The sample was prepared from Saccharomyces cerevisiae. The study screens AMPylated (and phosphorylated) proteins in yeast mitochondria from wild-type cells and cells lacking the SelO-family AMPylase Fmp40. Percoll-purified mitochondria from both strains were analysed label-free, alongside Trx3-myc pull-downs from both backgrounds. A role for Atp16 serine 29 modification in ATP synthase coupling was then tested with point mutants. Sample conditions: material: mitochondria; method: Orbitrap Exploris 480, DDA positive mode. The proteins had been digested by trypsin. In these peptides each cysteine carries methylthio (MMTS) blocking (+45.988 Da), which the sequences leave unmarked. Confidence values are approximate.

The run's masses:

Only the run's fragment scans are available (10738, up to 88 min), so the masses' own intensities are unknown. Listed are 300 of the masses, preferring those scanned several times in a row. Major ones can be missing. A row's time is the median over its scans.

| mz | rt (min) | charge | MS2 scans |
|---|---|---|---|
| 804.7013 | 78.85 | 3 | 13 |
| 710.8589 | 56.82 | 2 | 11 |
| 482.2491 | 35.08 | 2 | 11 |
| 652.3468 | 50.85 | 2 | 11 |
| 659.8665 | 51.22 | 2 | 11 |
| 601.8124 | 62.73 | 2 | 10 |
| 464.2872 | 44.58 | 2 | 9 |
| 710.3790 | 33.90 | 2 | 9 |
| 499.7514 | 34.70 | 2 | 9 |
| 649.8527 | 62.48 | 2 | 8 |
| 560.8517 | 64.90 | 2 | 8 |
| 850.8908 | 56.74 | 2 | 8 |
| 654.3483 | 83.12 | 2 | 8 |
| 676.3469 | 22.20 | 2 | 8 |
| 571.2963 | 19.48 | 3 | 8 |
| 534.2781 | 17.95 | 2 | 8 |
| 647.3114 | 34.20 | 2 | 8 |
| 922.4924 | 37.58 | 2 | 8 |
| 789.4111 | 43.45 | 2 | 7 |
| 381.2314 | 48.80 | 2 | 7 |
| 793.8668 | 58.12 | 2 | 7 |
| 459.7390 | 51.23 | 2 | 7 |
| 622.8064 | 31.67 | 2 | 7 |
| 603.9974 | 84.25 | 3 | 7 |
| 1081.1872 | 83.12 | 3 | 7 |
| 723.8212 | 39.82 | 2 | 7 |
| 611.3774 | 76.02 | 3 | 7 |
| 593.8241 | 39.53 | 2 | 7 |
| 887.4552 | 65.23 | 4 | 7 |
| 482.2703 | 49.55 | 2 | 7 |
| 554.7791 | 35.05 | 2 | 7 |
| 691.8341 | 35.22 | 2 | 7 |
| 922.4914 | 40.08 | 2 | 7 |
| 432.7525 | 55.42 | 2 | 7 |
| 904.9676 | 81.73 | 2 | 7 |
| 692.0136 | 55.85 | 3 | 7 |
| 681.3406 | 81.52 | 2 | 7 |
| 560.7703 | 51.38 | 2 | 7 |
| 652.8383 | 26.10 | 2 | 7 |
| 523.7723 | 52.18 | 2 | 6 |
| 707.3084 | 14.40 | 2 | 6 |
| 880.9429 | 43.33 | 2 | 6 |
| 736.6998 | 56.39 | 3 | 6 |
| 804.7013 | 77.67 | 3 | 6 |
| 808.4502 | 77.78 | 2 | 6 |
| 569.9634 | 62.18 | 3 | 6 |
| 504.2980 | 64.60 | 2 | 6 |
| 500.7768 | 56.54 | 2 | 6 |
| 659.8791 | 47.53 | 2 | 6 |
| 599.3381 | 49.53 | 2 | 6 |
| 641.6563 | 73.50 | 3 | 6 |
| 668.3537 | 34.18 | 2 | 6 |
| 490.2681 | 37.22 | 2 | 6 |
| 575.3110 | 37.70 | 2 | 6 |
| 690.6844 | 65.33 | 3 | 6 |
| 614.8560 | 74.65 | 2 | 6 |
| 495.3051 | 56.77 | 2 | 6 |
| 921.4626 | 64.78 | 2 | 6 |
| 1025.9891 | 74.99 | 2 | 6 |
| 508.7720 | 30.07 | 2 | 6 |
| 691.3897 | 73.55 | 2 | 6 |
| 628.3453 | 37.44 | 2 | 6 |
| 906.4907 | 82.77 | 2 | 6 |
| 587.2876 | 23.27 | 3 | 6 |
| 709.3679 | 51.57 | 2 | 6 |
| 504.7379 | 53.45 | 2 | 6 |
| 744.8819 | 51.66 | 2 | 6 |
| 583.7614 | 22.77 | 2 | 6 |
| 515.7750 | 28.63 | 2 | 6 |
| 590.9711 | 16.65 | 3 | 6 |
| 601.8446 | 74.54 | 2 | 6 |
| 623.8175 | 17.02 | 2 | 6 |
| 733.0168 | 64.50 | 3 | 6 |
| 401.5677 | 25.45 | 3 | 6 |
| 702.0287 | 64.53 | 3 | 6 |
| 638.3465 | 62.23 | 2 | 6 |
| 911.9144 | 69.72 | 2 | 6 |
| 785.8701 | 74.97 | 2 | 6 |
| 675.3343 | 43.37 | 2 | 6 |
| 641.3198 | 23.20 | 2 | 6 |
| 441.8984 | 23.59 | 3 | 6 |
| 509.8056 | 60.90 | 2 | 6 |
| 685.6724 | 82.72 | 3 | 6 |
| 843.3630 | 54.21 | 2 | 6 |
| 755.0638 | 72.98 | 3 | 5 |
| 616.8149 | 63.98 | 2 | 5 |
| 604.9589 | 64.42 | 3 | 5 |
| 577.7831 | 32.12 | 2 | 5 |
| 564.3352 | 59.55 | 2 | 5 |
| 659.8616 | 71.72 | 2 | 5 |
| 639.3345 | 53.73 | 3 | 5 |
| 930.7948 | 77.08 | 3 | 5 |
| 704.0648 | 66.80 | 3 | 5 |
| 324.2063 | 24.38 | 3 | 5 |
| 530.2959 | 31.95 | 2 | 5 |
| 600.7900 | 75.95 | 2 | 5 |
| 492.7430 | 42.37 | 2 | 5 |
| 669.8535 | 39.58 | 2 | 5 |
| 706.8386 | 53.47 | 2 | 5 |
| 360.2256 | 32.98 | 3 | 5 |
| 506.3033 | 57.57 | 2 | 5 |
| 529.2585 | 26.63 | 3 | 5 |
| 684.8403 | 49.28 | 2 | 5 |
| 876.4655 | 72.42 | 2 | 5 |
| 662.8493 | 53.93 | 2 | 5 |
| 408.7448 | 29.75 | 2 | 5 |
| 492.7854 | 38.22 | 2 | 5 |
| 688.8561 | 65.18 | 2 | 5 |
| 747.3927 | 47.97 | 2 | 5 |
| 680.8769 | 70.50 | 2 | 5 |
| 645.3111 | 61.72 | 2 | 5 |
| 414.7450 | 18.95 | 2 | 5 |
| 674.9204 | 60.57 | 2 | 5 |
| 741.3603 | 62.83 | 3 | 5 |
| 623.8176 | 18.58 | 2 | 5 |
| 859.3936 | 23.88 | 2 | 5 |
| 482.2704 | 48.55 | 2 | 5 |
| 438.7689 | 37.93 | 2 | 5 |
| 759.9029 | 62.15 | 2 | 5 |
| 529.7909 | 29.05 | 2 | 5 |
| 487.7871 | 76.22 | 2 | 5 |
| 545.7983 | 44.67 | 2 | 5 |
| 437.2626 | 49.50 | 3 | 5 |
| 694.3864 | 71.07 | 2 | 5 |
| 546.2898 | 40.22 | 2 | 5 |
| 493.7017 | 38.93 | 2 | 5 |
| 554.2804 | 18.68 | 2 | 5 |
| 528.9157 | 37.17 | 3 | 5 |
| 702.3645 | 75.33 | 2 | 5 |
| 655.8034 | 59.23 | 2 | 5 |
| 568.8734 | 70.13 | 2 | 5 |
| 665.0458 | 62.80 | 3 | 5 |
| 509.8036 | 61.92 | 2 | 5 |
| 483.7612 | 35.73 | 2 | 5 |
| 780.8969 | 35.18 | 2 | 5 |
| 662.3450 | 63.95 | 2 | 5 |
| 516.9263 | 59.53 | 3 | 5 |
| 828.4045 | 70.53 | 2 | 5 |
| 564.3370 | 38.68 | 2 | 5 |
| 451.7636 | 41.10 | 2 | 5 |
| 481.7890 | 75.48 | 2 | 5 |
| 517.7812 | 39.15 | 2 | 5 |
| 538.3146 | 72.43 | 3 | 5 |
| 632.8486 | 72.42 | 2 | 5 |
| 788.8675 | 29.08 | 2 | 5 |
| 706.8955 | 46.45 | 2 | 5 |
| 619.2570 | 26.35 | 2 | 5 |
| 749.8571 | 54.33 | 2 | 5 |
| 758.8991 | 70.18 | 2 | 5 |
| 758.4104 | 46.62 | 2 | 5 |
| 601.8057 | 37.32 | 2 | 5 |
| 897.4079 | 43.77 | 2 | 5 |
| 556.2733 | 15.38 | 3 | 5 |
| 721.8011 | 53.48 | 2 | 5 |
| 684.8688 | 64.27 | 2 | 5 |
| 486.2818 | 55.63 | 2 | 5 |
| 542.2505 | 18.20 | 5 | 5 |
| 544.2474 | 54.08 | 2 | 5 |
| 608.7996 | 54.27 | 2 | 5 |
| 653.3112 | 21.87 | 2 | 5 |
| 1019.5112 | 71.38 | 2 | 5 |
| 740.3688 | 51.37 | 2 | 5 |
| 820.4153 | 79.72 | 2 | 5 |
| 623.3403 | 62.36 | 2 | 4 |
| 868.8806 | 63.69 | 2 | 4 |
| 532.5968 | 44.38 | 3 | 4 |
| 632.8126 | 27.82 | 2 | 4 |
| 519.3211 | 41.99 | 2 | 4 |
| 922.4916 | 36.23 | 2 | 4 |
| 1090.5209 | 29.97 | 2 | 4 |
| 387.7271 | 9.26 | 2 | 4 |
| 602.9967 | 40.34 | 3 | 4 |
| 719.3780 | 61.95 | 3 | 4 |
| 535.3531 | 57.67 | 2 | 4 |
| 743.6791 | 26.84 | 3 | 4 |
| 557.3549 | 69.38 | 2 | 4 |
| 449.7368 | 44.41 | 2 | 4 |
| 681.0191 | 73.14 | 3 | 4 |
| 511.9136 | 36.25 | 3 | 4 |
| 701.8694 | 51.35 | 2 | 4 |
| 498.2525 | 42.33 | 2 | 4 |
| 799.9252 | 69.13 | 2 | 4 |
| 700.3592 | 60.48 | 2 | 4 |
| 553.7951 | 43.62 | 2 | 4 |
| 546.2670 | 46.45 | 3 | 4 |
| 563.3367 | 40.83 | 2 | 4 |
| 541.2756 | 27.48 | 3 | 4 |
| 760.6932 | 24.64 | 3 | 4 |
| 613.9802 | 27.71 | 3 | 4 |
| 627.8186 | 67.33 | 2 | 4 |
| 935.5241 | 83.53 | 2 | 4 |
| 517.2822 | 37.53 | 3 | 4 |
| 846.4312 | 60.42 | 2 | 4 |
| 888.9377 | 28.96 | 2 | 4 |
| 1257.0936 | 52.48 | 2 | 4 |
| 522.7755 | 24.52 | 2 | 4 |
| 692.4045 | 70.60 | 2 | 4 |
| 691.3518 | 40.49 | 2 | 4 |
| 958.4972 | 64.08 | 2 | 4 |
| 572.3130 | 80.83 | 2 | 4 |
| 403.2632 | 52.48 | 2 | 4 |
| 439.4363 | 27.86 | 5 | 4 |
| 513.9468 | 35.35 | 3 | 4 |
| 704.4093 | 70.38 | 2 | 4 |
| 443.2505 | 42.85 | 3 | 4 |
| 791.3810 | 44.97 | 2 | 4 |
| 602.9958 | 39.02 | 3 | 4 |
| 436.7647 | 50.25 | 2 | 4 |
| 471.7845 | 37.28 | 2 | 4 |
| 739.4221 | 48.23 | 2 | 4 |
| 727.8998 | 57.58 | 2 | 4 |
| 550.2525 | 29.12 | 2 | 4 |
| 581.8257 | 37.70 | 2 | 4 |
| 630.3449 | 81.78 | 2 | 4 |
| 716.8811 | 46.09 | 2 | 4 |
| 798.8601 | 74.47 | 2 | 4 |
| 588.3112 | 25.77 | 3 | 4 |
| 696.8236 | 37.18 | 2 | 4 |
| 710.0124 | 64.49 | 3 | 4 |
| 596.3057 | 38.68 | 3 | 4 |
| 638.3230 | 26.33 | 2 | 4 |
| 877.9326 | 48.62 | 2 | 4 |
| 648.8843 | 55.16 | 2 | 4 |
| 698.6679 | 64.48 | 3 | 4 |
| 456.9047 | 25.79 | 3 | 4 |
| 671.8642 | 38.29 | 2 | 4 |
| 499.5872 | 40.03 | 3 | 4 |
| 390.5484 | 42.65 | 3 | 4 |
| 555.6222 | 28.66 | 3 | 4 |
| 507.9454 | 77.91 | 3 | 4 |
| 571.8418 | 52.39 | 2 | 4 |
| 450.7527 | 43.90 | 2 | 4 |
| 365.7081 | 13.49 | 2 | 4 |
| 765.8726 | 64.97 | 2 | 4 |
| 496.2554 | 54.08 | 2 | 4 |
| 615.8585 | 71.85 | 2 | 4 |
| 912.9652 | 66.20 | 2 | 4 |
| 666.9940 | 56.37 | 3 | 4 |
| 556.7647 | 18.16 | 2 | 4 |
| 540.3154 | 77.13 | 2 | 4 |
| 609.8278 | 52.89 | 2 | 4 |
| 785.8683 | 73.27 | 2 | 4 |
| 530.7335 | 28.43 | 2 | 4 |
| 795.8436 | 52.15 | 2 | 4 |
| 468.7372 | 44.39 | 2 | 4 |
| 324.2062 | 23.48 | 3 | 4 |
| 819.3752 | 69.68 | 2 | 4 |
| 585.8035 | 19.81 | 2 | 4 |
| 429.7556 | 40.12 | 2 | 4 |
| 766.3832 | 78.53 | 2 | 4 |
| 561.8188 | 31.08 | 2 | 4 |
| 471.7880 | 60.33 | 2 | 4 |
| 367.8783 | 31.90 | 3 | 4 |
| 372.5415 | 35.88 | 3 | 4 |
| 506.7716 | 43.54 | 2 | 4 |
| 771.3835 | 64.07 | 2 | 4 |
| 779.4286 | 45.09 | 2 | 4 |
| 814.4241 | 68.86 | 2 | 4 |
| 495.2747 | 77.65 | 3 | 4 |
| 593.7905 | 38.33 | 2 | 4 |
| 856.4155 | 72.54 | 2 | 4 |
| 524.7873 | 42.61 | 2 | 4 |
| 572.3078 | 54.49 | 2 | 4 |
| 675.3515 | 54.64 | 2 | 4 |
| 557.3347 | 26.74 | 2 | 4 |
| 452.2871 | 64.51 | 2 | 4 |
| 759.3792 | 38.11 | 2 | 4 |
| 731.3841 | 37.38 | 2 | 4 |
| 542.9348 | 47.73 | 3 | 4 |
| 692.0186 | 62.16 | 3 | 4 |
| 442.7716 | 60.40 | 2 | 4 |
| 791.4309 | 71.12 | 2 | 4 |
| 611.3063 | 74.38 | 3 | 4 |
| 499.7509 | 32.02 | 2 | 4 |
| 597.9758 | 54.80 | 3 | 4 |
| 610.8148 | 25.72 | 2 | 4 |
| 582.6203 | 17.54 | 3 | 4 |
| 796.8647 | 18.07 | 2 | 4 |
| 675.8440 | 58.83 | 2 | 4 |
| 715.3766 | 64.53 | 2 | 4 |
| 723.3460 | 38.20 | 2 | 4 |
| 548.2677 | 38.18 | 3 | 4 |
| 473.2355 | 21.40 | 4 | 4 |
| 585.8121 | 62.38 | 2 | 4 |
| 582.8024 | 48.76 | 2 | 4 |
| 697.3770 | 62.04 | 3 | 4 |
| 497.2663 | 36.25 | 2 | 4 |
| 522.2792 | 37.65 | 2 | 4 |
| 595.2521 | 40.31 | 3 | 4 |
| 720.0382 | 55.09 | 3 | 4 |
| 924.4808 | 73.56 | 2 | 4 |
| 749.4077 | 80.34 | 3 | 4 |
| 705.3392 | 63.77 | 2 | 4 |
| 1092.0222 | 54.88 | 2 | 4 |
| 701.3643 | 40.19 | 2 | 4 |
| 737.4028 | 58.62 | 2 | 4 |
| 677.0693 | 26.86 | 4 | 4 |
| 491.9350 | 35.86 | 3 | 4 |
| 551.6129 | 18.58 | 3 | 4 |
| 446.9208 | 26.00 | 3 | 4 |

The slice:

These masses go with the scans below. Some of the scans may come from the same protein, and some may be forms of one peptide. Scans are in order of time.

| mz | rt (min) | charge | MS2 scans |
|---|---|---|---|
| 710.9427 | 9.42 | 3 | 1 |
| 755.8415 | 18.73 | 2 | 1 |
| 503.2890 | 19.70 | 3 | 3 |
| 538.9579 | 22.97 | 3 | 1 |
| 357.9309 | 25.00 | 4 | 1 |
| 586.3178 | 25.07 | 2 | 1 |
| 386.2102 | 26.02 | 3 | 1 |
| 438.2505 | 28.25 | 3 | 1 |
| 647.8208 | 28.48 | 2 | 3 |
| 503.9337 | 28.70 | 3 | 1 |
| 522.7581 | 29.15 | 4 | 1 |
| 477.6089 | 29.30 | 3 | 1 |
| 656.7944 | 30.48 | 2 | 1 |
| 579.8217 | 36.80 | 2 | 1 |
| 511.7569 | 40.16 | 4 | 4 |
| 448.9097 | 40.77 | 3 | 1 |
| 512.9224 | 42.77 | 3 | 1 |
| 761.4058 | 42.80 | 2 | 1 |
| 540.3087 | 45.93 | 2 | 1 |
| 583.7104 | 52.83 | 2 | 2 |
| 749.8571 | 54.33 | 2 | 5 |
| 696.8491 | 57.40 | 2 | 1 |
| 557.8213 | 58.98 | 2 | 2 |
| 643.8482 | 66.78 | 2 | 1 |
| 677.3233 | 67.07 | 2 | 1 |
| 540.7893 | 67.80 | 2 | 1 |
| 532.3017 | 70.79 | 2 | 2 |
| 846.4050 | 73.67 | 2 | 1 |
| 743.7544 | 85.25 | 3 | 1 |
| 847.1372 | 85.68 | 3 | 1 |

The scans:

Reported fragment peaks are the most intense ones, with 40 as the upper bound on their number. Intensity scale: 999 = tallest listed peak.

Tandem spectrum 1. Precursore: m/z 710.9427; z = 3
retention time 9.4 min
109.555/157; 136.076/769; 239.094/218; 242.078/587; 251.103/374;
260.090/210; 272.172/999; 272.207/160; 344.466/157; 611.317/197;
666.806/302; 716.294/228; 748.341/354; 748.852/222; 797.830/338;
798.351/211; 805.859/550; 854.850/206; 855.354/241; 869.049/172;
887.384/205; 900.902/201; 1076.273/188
Fragment annotation: -
Sequence: none found

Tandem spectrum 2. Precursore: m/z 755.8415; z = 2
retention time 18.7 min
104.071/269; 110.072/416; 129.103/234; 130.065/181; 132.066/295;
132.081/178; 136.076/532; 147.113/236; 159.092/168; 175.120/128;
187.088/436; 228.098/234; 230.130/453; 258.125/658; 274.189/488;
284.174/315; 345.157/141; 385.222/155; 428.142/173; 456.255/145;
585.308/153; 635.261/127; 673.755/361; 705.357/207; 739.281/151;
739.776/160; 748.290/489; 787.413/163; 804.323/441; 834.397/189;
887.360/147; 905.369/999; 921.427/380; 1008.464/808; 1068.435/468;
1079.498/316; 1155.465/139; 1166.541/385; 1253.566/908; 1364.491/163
Fragment annotation: 175.120 (y1); 274.189 (y2); 705.357 (y6); 834.397 (y7); 921.427 (y8); 1008.464 (y9); 1079.498 (y10); 1166.541 (y11); 1253.566 (y12); 258.125 (b2); 345.157 (b3); 230.130 (a2); 159.092 (imm W)
Sequence: AWSSASSENTTDVR [0.99]
Source protein: Beige protein homolog 1 (BPH1, P25356)

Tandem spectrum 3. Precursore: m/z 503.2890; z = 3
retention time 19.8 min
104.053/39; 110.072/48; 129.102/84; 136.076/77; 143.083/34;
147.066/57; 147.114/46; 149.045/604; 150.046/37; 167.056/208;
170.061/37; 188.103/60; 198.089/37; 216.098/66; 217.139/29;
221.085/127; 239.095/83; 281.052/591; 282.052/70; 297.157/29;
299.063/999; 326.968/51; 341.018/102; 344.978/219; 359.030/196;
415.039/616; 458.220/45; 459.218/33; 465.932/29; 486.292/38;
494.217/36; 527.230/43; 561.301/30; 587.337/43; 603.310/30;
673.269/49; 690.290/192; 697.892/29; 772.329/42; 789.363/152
Fragment annotation: 147.114 (y1); 486.292 (y4); 587.337 (y5); 697.892 (y13 2+); 129.102 (y1-H2O)
Sequence: LPAKPSNNVTPEIK [0.90]
Source protein: Oxysterol-binding protein homolog 2 (OSH2, Q12451)

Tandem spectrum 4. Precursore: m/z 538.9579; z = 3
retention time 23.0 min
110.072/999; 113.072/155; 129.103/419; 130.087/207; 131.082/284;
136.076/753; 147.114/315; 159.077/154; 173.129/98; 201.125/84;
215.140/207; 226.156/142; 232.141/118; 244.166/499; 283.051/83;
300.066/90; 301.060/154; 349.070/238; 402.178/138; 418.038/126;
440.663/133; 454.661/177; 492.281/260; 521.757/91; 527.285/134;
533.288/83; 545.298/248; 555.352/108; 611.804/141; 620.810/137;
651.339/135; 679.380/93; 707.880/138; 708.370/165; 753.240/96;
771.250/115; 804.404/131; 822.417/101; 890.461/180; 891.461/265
Fragment annotation: 147.114 (y1); 244.166 (y2); 555.352 (y5); 822.417 (b8); 129.103 (y1-H2O); 130.087 (y1-NH3); 226.156 (y2-H2O); 804.404 (b8-H2O); 521.757 (b10-H2O 2+); 620.810 (b12-H2O 2+); 215.140 (a2); 533.288 (prec-NH3 3+); 110.072 (imm H)
Sequence: ELGHSANIHTPTIPK [0.90]
Source protein: ATP-dependent clpX-like chaperone, mitochondrial (MCX1, P38323)

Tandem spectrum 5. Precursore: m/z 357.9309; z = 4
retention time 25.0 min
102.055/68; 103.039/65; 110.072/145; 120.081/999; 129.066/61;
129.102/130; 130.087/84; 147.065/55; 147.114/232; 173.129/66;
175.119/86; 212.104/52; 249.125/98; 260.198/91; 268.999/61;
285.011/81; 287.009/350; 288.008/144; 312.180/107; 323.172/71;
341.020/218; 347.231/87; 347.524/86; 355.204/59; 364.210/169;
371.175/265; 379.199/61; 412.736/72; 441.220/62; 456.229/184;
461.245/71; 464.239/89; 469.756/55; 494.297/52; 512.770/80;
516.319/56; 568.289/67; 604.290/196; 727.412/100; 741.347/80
Fragment annotation: 175.119 (y1); 312.180 (y2); 441.220 (y3); 604.290 (y4); 741.347 (y5); 371.175 (y5 2+); 456.229 (y7 2+); 512.770 (y8 2+); 568.289 (y9-NH3 2+); 249.125 (a2); 102.055 (imm E); 110.072 (imm H); 120.081 (imm F)
Sequence: FEQLGIHYEHR [0.99]
Source protein: Isocitrate dehydrogenase [NADP], mitochondrial (IDP1, P21954)

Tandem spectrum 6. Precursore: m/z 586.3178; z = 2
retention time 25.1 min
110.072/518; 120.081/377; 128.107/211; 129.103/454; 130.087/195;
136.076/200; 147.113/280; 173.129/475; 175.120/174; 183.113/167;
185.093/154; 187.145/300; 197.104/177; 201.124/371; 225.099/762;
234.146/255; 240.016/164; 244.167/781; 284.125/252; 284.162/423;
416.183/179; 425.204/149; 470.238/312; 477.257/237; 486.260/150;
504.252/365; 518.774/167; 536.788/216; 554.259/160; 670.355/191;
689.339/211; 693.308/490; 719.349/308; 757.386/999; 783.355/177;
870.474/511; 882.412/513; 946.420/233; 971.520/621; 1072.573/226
Fragment annotation: 147.113 (y1); 470.238 (y4); 670.355 (y6); 757.386 (y7); 870.474 (y8); 971.520 (y9); 486.260 (y9 2+); 1072.573 (y10); 536.788 (y10 2+); 201.124 (b2); 129.103 (y1-H2O); 130.087 (y1-NH3); 477.257 (y9-H2O 2+); 183.113 (b2-H2O); 284.162 (b3-H2O); 173.129 (a2); 110.072 (imm H)
Sequence: VTTLSSIHEGK [0.99]
Source protein: Altered inheritance of mitochondria protein 9, mitochondrial (AIM9, P40053)

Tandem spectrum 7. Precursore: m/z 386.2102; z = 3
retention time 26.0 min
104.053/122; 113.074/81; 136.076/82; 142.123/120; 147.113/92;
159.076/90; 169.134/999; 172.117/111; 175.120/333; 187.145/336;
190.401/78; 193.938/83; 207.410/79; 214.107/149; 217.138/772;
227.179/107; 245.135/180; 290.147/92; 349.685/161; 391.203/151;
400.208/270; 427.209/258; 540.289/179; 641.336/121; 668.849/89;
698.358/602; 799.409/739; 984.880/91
Fragment annotation: 175.120 (y1); 290.147 (y2); 427.209 (y3); 214.107 (y3 2+); 540.289 (y4); 641.336 (y5); 698.358 (y6); 349.685 (y6 2+); 799.409 (y7); 400.208 (y7 2+); 245.135 (b2); 391.203 (y7-H2O 2+); 217.138 (a2); 159.076 (int. TG); 104.053 (imm M)
Sequence: LMITGTIHDR [0.99]
Source protein: V-type proton ATPase subunit d (VMA6, P32366)

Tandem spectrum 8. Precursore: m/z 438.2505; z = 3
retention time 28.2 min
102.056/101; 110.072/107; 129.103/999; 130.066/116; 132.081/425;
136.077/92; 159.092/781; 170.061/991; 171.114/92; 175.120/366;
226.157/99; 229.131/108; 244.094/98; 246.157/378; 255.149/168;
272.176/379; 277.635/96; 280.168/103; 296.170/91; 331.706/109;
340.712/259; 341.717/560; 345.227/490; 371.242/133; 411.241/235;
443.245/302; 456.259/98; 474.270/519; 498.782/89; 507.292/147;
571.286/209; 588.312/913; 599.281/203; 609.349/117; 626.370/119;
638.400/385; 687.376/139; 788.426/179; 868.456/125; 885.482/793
Fragment annotation: 175.120 (y1); 246.157 (y2); 345.227 (y3); 474.270 (y4); 588.312 (y5); 687.376 (y6); 788.426 (y7); 885.482 (y8); 443.245 (y8 2+); 507.292 (y9 2+); 626.370 (b5); 229.131 (y2-NH3); 456.259 (y4-H2O); 571.286 (y5-NH3); 868.456 (y8-NH3); 498.782 (y9-NH3 2+); 411.241 (b3-NH3); 609.349 (b5-NH3); 272.176 (a2); 171.114 (int. VA); 226.157 (int. KP); 244.094 (int. NE); 102.056 (imm E); 159.092 (imm W)
Sequence: WLKPTVNEVAR [0.99]
Source protein: Cytochrome c oxidase subunit 4, mitochondrial (COX4, P04037)

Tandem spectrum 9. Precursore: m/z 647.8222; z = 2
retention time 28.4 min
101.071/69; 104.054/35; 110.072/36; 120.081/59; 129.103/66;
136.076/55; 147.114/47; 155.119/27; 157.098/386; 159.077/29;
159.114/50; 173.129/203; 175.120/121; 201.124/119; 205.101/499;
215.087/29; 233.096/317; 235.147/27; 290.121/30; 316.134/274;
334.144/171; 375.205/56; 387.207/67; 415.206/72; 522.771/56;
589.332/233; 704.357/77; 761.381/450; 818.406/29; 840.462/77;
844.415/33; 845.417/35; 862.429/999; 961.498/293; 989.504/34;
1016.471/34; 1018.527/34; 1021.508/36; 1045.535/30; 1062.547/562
Fragment annotation: 147.114 (y1); 1062.547 (y10); 233.096 (b2); 290.121 (b3); 761.381 (b8); 129.103 (y1-H2O); 1045.535 (y10-NH3); 522.771 (y10-H2O 2+); 215.087 (b2-H2O); 205.101 (a2); 387.207 (int. VTW); 104.054 (imm M)
Sequence: TMGALSVTWNSK [0.75]
Source protein: Acetylornithine aminotransferase, mitochondrial (ARG8, P18544), if the peptide is right

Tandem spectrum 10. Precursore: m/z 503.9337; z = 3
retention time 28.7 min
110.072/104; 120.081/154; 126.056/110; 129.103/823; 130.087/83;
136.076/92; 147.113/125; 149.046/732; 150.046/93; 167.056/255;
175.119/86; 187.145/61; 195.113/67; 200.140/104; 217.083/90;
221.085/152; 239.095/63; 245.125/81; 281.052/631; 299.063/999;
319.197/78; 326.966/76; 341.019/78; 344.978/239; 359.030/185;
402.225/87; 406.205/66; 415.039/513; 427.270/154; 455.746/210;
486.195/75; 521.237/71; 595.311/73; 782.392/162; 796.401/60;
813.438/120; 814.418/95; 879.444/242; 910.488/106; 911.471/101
Fragment annotation: 147.113 (y1); 319.197 (y3); 595.311 (y5); 200.140 (b2); 427.270 (b4); 129.103 (y1-H2O); 130.087 (y1-NH3); 120.081 (imm F)
Sequence: KANLLSSSNFEATK [0.85]
Source protein: Cytochrome b-c1 complex subunit 1, mitochondrial (COR1, P07256)

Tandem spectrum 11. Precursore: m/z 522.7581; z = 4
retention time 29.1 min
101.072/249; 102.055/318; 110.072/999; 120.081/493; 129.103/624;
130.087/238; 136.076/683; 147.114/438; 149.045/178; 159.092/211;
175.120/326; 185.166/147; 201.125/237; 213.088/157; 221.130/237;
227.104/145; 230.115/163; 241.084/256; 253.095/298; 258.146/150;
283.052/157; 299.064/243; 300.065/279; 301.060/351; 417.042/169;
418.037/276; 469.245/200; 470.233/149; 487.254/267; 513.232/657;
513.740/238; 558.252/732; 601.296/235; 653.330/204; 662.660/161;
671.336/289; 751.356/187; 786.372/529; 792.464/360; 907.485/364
Fragment annotation: 147.114 (y1); 601.296 (y15 3+); 230.115 (b2); 487.254 (b5); 129.103 (y1-H2O); 130.087 (y1-NH3); 213.088 (b2-NH3); 469.245 (b5-H2O); 470.233 (b5-NH3); 258.146 (int. GSL); 513.232 (int. PEASQ); 101.072 (imm Q); 102.055 (imm E); 110.072 (imm H); 136.076 (imm Y)
Sequence: TQGSLPEASQYYQHTLHK [0.60]
Source protein: Oxysterol-binding protein homolog 2 (OSH2, Q12451), if the peptide is right

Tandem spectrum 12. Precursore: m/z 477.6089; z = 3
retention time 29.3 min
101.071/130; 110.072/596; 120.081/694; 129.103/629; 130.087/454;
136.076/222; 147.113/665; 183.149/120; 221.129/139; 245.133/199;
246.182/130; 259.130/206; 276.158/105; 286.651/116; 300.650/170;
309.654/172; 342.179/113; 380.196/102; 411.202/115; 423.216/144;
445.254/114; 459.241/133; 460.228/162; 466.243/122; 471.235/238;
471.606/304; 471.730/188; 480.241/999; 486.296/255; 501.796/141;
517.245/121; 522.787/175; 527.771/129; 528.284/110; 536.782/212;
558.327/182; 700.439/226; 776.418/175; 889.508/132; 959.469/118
Fragment annotation: 147.113 (y1); 246.182 (y2); 700.439 (y6); 380.196 (b3); 517.245 (b4); 259.130 (b4 2+); 309.654 (b5 2+); 423.216 (b7 2+); 959.469 (b8); 480.241 (b8 2+); 536.782 (b9 2+); 129.103 (y1-H2O); 130.087 (y1-NH3); 300.650 (b5-H2O 2+); 471.235 (b8-H2O 2+); 471.730 (b8-NH3 2+); 527.771 (b9-H2O 2+); 471.606 (prec-H2O 3+); 342.179 (int. LNN); 466.243 (int. HTLN); 110.072 (imm H)
Sequence: HELHTLNNILVK [0.99]
Source protein: Exocyst complex component SEC15 (SEC15, P22224)

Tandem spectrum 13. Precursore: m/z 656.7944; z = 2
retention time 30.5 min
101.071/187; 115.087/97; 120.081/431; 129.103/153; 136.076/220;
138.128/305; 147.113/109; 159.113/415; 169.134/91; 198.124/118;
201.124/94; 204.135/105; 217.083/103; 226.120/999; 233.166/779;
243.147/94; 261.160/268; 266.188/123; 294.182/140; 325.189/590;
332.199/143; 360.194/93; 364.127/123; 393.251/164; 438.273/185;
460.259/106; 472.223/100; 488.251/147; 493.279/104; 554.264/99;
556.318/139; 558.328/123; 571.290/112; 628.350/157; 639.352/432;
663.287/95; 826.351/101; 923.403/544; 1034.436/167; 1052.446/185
Fragment annotation: 147.113 (y1); 663.287 (y5); 826.351 (y6); 923.403 (y7); 1052.446 (y8); 261.160 (b2); 129.103 (y1-H2O); 1034.436 (y8-H2O); 243.147 (b2-H2O); 233.166 (a2); 120.081 (imm F); 136.076 (imm Y)
Sequence: FIEPYEEEEK [0.90]
Source protein: Serine palmitoyltransferase 1 (LCB1, P25045)

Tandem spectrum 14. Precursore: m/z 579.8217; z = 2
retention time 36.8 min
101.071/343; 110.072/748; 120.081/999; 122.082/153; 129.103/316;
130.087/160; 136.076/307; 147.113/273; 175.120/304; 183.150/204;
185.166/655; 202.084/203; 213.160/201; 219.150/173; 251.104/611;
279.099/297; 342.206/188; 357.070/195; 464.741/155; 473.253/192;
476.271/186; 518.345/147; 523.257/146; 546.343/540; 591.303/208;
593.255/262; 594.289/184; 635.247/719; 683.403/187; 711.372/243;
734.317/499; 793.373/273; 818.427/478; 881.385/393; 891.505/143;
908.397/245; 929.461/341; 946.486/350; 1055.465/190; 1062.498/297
Fragment annotation: 147.113 (y1); 476.271 (y4); 591.303 (y5); 818.427 (y7); 946.486 (y8); 213.160 (b2); 129.103 (y1-H2O); 130.087 (y1-NH3); 929.461 (y8-NH3); 464.741 (y8-H2O 2+); 185.166 (a2); 101.071 (imm Q)
Sequence: VLQNLDSLEK [0.99]
Source protein: Exocyst complex component SEC15 (SEC15, P22224)

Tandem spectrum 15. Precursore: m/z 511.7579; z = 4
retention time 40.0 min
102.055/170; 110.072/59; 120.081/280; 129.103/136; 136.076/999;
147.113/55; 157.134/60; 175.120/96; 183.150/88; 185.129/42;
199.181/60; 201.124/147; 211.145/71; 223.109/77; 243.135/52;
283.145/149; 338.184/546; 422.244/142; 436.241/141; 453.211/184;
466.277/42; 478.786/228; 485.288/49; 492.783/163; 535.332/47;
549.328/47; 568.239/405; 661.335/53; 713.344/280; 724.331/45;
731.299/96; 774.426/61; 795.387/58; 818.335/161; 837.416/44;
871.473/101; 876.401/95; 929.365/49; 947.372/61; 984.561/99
Fragment annotation: 175.120 (y1); 338.184 (y2); 453.211 (y3); 568.239 (y4); 731.299 (y5); 818.335 (y6); 947.372 (y7); 661.335 (b6); 871.473 (b8); 436.241 (b8 2+); 984.561 (b9); 492.783 (b9 2+); 549.328 (b10 2+); 929.365 (y7-H2O); 183.150 (int. PI-CO); 211.145 (int. PI); 243.135 (int. IE); 102.055 (imm E); 136.076 (imm Y)
Sequence: KGTMKDPIIIESYDDYR [0.99]
Source protein: Cytochrome c oxidase subunit 4, mitochondrial (COX4, P04037)

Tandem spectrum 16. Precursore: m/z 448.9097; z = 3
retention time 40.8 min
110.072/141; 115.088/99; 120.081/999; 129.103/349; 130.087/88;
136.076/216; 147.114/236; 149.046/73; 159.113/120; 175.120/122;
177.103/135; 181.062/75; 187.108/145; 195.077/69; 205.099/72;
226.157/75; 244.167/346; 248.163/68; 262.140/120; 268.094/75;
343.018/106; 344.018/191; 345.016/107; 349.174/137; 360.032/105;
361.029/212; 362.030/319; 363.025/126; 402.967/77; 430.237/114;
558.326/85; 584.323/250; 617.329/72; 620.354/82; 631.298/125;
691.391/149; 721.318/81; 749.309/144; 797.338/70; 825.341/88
Fragment annotation: 147.114 (y1); 244.167 (y2); 430.237 (y3); 584.323 (y5); 129.103 (y1-H2O); 130.087 (y1-NH3); 226.157 (y2-H2O); 631.298 (b5-NH3); 120.081 (imm F)
Sequence: QM(ox)KPFLGPWPK [0.90]
Source protein: Altered inheritance of mitochondria protein 9, mitochondrial (AIM9, P40053)

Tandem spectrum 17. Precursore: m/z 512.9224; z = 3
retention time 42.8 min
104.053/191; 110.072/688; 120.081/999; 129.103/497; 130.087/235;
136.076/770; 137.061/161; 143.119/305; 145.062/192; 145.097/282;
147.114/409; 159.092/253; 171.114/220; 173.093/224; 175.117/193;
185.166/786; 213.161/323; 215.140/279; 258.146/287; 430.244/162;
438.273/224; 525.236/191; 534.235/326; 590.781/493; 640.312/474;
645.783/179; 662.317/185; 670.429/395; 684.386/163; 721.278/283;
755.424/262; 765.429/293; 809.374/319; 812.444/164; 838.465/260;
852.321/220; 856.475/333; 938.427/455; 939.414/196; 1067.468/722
Fragment annotation: 147.114 (y1); 662.317 (y5); 809.374 (y6); 938.427 (y7); 1067.468 (y8); 534.235 (y8 2+); 590.781 (y9 2+); 640.312 (y10 2+); 145.062 (b2); 258.146 (b3); 129.103 (y1-H2O); 130.087 (y1-NH3); 525.236 (y8-H2O 2+); 120.081 (imm F)
Sequence: SGIVIEEFEDRDK [0.99]
Source protein: Ergosterol biosynthesis protein 29 (ERG29, P40207)

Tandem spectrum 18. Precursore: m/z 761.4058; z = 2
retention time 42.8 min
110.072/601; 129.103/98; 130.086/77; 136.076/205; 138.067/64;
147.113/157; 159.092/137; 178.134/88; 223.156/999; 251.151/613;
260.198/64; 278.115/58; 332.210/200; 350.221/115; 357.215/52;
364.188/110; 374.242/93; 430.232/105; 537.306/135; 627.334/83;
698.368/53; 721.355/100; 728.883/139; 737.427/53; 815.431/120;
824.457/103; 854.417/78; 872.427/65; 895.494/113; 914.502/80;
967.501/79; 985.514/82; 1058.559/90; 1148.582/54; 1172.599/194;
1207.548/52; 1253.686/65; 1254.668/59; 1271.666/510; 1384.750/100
Fragment annotation: 147.113 (y1); 260.198 (y2); 374.242 (y3); 537.306 (y4); 737.427 (y6); 824.457 (y7); 895.494 (y8); 1058.559 (y9); 1172.599 (y10); 1271.666 (y11); 1384.750 (y12); 251.151 (b2); 350.221 (b3); 627.334 (b5); 698.368 (b6); 872.427 (b8); 985.514 (b9); 1148.582 (b10); 129.103 (y1-H2O); 130.086 (y1-NH3); 357.215 (y3-NH3); 332.210 (b3-H2O); 854.417 (b8-H2O); 967.501 (b9-H2O); 223.156 (a2); 278.115 (int. NY); 364.188 (int. SLY); 110.072 (imm H); 136.076 (imm Y)
Sequence: HIVNYASSLYNLK [0.99]
Source protein: Small ribosomal subunit protein mS43 (MRP1, P10662)

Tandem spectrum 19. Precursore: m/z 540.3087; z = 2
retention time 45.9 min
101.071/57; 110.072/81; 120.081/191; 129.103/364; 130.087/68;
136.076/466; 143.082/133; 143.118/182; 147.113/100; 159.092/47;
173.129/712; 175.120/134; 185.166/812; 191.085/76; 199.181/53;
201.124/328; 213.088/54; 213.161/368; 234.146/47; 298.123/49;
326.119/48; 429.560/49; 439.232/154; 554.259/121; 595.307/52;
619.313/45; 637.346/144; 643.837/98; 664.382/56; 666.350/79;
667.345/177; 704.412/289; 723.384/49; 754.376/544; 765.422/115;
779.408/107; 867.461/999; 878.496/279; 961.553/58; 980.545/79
Fragment annotation: 175.120 (y1); 439.232 (y3); 554.259 (y4); 667.345 (y5); 754.376 (y6); 867.461 (y7); 980.545 (y8); 213.161 (b2); 185.166 (a2); 173.129 (int. LS-CO); 201.124 (int. LS); 136.076 (imm Y)
Sequence: VILSIDTYR [0.99]
Source protein: Folic acid synthesis protein FOL1 (FOL1, P53848)

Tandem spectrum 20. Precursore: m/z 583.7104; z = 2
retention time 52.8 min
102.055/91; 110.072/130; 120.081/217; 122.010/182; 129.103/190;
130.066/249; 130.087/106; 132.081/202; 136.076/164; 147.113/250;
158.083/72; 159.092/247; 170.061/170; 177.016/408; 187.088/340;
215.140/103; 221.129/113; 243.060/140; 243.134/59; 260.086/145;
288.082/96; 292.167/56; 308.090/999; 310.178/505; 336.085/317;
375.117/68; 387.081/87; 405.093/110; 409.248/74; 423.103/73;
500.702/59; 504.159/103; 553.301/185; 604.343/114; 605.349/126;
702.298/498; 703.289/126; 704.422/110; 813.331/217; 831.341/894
Fragment annotation: 147.113 (y1); 310.178 (y2); 409.248 (y3); 553.301 (y5); 702.298 (y6); 831.341 (y7); 336.085 (b2); 129.103 (y1-H2O); 130.087 (y1-NH3); 292.167 (y2-H2O); 813.331 (y7-H2O); 500.702 (y8-NH3 2+); 122.010 (a1); 308.090 (a2); 423.103 (int. ECGS); 102.055 (imm E); 136.076 (imm Y); 159.092 (imm W)
Sequence: CWECGSVYK [0.99]
Source protein: Cytochrome c oxidase subunit 4, mitochondrial (COX4, P04037)

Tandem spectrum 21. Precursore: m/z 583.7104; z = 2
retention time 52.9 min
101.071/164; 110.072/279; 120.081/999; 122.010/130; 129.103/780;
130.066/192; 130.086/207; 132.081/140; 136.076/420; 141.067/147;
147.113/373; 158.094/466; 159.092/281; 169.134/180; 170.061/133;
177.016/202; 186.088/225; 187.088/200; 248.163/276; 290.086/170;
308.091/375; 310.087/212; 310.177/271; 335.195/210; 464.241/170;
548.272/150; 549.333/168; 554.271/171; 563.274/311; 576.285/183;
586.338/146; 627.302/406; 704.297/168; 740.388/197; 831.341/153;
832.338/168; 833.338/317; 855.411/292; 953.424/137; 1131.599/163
Same precursor as scan 20 and at about the same time. The peaks in common include scan 20's y1, y2 and y7.
Fragment annotation: 147.113 (y1); 310.177 (y2); 831.341 (y7); 129.103 (y1-H2O); 130.086 (y1-NH3); 122.010 (a1); 308.091 (a2); 136.076 (imm Y); 159.092 (imm W)
Sequence: CWECGSVYK [0.90]
Source protein: Cytochrome c oxidase subunit 4, mitochondrial (COX4, P04037)

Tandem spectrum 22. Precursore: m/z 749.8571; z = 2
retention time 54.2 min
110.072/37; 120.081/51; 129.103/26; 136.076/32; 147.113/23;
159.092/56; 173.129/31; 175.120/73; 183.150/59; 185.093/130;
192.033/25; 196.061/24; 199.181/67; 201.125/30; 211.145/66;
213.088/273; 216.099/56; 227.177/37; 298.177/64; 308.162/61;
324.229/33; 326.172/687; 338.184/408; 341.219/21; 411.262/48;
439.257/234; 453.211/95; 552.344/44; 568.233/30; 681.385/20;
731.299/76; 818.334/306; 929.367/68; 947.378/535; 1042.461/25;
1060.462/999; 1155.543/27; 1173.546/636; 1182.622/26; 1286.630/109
Compared with scan 15, the neutral mass is about 545.30 Da lighter. The peaks in common include that scan's y1, y2, y3, y4, y5, y6 and y7. Shifted by that mass: that scan's b8 to 326.172 (b3 here), b9 to 439.257 (b4 here).
Fragment annotation: 175.120 (y1); 338.184 (y2); 453.211 (y3); 568.233 (y4); 731.299 (y5); 818.334 (y6); 947.378 (y7); 1060.462 (y8); 1173.546 (y9); 1286.630 (y10); 213.088 (b2); 326.172 (b3); 439.257 (b4); 552.344 (b5); 681.385 (b6); 929.367 (y7-H2O); 1042.461 (y8-H2O); 1155.543 (y9-H2O); 308.162 (b3-H2O); 185.093 (a2); 298.177 (a3); 411.262 (a4); 183.150 (int. PI-CO); 199.181 (int. II-CO); 211.145 (int. PI); 227.177 (int. II); 324.229 (int. PII); 136.076 (imm Y)
Sequence: DPIIIESYDDYR [0.99]
Source protein: Cytochrome c oxidase subunit 4, mitochondrial (COX4, P04037)

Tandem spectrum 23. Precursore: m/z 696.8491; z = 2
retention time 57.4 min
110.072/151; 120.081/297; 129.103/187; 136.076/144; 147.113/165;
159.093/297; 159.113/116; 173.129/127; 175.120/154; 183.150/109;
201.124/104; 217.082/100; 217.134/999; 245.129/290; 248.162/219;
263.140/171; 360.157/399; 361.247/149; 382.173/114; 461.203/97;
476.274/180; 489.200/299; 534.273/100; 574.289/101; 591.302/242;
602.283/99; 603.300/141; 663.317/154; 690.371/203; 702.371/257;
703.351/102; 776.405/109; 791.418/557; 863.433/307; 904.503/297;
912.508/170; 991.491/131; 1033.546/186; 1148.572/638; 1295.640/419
Fragment annotation: 147.113 (y1); 248.162 (y2); 361.247 (y3); 476.274 (y4); 591.302 (y5); 690.371 (y6); 791.418 (y7); 904.503 (y8); 1033.546 (y9); 1148.572 (y10); 1295.640 (y11); 245.129 (b2); 360.157 (b3); 489.200 (b4); 602.283 (b5); 129.103 (y1-H2O); 217.134 (a2); 461.203 (a4); 574.289 (a5); 173.129 (int. TV-CO); 201.124 (int. TV); 120.081 (imm F)
Sequence: PFDELTVDDLTK [0.99]
Source protein: ATP synthase subunit d, mitochondrial (ATP7, P30902)

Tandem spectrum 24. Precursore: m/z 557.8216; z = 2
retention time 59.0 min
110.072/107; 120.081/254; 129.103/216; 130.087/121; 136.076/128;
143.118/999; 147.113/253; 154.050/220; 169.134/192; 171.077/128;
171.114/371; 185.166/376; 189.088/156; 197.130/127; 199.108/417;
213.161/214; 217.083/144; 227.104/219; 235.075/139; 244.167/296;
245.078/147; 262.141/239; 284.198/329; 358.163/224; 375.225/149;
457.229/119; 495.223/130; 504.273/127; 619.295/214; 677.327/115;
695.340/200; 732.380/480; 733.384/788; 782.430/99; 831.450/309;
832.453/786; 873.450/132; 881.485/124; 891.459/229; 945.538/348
Fragment annotation: 147.113 (y1); 262.141 (y2); 375.225 (y3); 504.273 (y4); 619.295 (y5); 732.380 (y6); 831.450 (y7); 171.114 (b2); 284.198 (b3); 129.103 (y1-H2O); 130.087 (y1-NH3); 143.118 (a2); 358.163 (int. LDE); 457.229 (int. VLDE)
Sequence: GIIVLDEIDK [0.99]
Source protein: ATP-dependent clpX-like chaperone, mitochondrial (MCX1, P38323)

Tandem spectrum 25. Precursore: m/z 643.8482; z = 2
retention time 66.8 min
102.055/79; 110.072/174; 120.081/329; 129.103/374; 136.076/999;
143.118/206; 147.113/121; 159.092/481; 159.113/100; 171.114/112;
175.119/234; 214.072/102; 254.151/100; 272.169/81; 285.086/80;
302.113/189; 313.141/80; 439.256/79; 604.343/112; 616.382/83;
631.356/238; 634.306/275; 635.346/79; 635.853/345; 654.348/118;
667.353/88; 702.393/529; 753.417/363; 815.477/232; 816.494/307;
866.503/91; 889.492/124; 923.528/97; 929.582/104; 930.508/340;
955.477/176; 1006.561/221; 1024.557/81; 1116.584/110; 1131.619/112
Fragment annotation: 175.119 (y1); 631.356 (y5); 702.393 (y6); 815.477 (y7); 930.508 (y8); 1116.584 (y9); 171.114 (b2); 143.118 (a2); 159.092 (imm W)
Sequence: GIWDIASQIQR [0.99]
Source protein: N-acetyltransferase SLI1 (SLI1, P53304)

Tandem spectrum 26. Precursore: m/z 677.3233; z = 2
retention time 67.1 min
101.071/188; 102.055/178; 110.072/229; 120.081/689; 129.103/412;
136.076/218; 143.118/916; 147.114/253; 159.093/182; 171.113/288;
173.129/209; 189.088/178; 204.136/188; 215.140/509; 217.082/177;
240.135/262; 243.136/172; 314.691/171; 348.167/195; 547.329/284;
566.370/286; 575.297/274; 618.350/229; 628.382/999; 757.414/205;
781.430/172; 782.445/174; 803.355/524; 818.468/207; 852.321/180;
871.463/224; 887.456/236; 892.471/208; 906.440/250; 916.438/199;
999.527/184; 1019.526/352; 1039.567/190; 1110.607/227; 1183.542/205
Fragment annotation: 147.114 (y1); 204.136 (y2); 618.350 (y6); 818.468 (y8); 1183.542 (y11); 171.113 (b2); 129.103 (y1-H2O); 143.118 (a2)
Sequence: GIDTCSLIDSVGK [0.90]
Source protein: Probable electron transfer flavoprotein subunit beta (CIR1, P42940)

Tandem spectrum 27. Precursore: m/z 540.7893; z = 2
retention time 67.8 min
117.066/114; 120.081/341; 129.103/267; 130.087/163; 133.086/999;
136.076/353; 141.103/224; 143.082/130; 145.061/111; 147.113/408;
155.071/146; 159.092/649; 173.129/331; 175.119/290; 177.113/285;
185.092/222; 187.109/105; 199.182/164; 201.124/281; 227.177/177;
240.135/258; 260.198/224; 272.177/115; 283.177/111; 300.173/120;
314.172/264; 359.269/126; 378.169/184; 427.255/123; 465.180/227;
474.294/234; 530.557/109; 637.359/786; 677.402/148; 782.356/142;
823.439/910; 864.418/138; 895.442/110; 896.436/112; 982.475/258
Fragment annotation: 147.113 (y1); 260.198 (y2); 359.269 (y3); 474.294 (y4); 637.359 (y5); 823.439 (y6); 145.061 (b2); 129.103 (y1-H2O); 130.087 (y1-NH3); 240.135 (b3-H2O); 117.066 (a2); 173.129 (int. SL-CO); 201.124 (int. SL); 272.177 (int. LW-CO); 300.173 (int. LW); 378.169 (int. YDV); 465.180 (int. WYD); 136.076 (imm Y); 159.092 (imm W)
Sequence: GSLWYDVLK [0.99]
Source protein: Uncharacterized protein YGR266W (YGR266W, P53326)

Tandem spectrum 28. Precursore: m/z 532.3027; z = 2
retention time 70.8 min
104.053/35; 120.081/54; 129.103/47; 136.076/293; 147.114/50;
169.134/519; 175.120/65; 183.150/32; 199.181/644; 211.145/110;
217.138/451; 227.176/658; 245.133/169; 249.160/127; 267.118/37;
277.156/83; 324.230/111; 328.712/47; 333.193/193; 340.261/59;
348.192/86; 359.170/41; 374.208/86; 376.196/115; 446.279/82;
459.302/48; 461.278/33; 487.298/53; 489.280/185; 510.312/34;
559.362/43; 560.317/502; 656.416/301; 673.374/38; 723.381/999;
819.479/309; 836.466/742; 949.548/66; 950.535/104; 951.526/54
Fragment annotation: 147.114 (y1); 333.193 (y2); 446.279 (y3); 559.362 (y4); 656.416 (y5); 328.712 (y5 2+); 819.479 (y6); 245.133 (b2); 129.103 (y1-H2O); 217.138 (a2); 324.230 (int. PLI); 374.208 (int. YPL); 510.312 (int. PLIW); 104.053 (imm M); 136.076 (imm Y)
Sequence: LMYPLIWK [0.99]
Source protein: Exocyst complex component SEC15 (SEC15, P22224)

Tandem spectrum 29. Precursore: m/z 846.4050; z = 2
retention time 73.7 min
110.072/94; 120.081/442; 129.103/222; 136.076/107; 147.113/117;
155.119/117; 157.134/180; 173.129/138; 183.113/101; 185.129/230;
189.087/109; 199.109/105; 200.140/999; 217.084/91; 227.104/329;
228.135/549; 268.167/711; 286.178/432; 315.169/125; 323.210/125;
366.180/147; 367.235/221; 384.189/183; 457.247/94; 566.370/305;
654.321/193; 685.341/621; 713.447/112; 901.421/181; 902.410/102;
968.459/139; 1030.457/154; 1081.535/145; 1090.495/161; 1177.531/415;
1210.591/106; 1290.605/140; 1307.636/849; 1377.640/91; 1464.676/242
Fragment annotation: 147.113 (y1); 457.247 (y3); 685.341 (y5); 901.421 (y7); 1030.457 (y8); 1177.531 (y9); 1290.605 (y10); 1377.640 (y11); 1464.676 (y12); 228.135 (b2); 315.169 (b3); 129.103 (y1-H2O); 384.189 (b4-H2O); 200.140 (a2); 189.087 (int. ES-CO); 199.109 (int. EP-CO); 217.084 (int. ES); 227.104 (int. EP); 120.081 (imm F); 136.076 (imm Y)
Sequence: NISSIFESEPMYFK [0.99]
Source protein: Folic acid synthesis protein FOL1 (FOL1, P53848)

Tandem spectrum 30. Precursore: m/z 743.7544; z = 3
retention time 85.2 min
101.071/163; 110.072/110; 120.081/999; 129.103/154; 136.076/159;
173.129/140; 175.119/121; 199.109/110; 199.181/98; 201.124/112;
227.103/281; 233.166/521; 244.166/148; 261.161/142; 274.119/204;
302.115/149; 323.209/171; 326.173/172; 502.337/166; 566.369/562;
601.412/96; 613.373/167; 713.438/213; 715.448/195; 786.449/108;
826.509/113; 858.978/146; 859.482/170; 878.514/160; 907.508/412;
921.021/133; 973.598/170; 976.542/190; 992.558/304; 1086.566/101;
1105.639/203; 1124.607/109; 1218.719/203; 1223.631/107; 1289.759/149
Fragment annotation: 175.119 (y1); 502.337 (y4); 601.412 (y5); 715.448 (y6); 878.514 (y7); 992.558 (y8); 1105.639 (y9); 1218.719 (y10); 1289.759 (y11); 921.021 (y16 2+); 261.161 (b2); 1124.607 (b10); 976.542 (y17-NH3 2+); 233.166 (a2); 173.129 (int. SI-CO); 201.124 (int. SI); 101.071 (imm Q); 110.072 (imm H); 120.081 (imm F); 136.076 (imm Y)
Sequence: FLQSIVDHALINYNVLITR [0.99]
Source protein: Serine palmitoyltransferase 1 (LCB1, P25045)

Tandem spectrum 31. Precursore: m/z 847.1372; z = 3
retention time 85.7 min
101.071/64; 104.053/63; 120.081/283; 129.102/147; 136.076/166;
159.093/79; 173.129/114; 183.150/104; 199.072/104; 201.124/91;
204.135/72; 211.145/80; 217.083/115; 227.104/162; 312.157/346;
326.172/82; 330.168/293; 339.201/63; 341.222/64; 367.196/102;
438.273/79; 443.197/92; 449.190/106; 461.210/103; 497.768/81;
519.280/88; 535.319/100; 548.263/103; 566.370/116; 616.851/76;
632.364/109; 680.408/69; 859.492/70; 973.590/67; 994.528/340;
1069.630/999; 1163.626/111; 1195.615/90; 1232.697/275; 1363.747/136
Fragment annotation: 994.528 (y8); 497.768 (y8 2+); 201.124 (b2); 1163.626 (b10); 129.102 (y1-H2O); 173.129 (a2); 120.081 (imm F); 136.076 (imm Y); 159.093 (imm W)
Sequence: ISHWLINELGVVAIPPTEFYIK [0.60]
Source protein: Probable kynurenine--oxoglutarate transaminase BNA3 (BNA3, P47039), if the peptide is right

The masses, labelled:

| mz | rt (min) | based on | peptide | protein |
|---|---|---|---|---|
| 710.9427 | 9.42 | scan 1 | unknown | - |
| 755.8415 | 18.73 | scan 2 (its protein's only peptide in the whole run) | AWSSASSENTTDVR | BPH1 (rests on one peptide) |
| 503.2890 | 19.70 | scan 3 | LPAKPSNNVTPEIK | OSH2 |
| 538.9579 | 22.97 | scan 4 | ELGHSANIHTPTIPK | MCX1 |
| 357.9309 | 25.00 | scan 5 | FEQLGIHYEHR | IDP1 |
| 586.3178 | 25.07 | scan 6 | VTTLSSIHEGK | AIM9 |
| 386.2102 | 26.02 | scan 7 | LMITGTIHDR | VMA6 |
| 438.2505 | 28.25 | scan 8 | WLKPTVNEVAR | COX4 |
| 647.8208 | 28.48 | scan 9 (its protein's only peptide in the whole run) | TMGALSVTWNSK (uncertain) | ARG8, if the peptide is right (rests on one peptide) |
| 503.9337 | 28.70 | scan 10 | KANLLSSSNFEATK | COR1 |
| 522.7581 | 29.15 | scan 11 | TQGSLPEASQYYQHTLHK (uncertain) | OSH2, if the peptide is right |
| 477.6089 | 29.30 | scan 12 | HELHTLNNILVK | SEC15 |
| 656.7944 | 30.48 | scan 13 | FIEPYEEEEK | LCB1 |
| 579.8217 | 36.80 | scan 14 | VLQNLDSLEK | SEC15 |
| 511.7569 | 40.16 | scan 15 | KGTMKDPIIIESYDDYR | COX4 |
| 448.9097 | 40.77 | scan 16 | QM(ox)KPFLGPWPK | AIM9 |
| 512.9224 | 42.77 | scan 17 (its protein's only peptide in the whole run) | SGIVIEEFEDRDK | ERG29 (rests on one peptide) |
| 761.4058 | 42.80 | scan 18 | HIVNYASSLYNLK | MRP1 |
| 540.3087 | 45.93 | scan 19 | VILSIDTYR | FOL1 |
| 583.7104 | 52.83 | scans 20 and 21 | CWECGSVYK | COX4 |
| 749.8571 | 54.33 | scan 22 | DPIIIESYDDYR | COX4 |
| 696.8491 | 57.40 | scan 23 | PFDELTVDDLTK | ATP7 |
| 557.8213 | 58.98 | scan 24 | GIIVLDEIDK | MCX1 |
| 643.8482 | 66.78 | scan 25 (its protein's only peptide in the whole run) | GIWDIASQIQR | SLI1 (rests on one peptide) |
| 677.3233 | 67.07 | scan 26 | GIDTCSLIDSVGK | CIR1 |
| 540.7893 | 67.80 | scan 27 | GSLWYDVLK | YGR266W |
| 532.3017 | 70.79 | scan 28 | LMYPLIWK | SEC15 |
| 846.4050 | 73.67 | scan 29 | NISSIFESEPMYFK | FOL1 |
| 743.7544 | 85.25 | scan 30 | FLQSIVDHALINYNVLITR | LCB1 |
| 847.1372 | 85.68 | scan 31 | ISHWLINELGVVAIPPTEFYIK (uncertain) | BNA3, if the peptide is right |

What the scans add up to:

- Scans 4 and 24: 2 peptides of ATP-dependent clpX-like chaperone, mitochondrial (MCX1, P38323). These scans cover residues 200-209 and 502-516 of its 520 residues.
- Scans 6 and 16: 2 peptides of Altered inheritance of mitochondria protein 9, mitochondrial (AIM9, P40053). These scans cover residues 141-151 and 328-338 of its 627 residues.
- Scans 8, 15, 20, 21 and 22: 4 peptides of Cytochrome c oxidase subunit 4, mitochondrial (COX4, P04037). These scans cover residues 91-107 and 123-142 of its 155 residues.
- Scans 12, 14 and 28: 3 peptides of Exocyst complex component SEC15 (SEC15, P22224). These scans cover residues 194-203, 343-350 and 581-592 of its 910 residues.
- Scans 13 and 30: 2 peptides of Serine palmitoyltransferase 1 (LCB1, P25045). These scans cover residues 481-509 of its 558 residues.
- Scans 19 and 29: 2 peptides of Folic acid synthesis protein FOL1 (FOL1, P53848). These scans cover residues 332-345 and 591-599 of its 824 residues.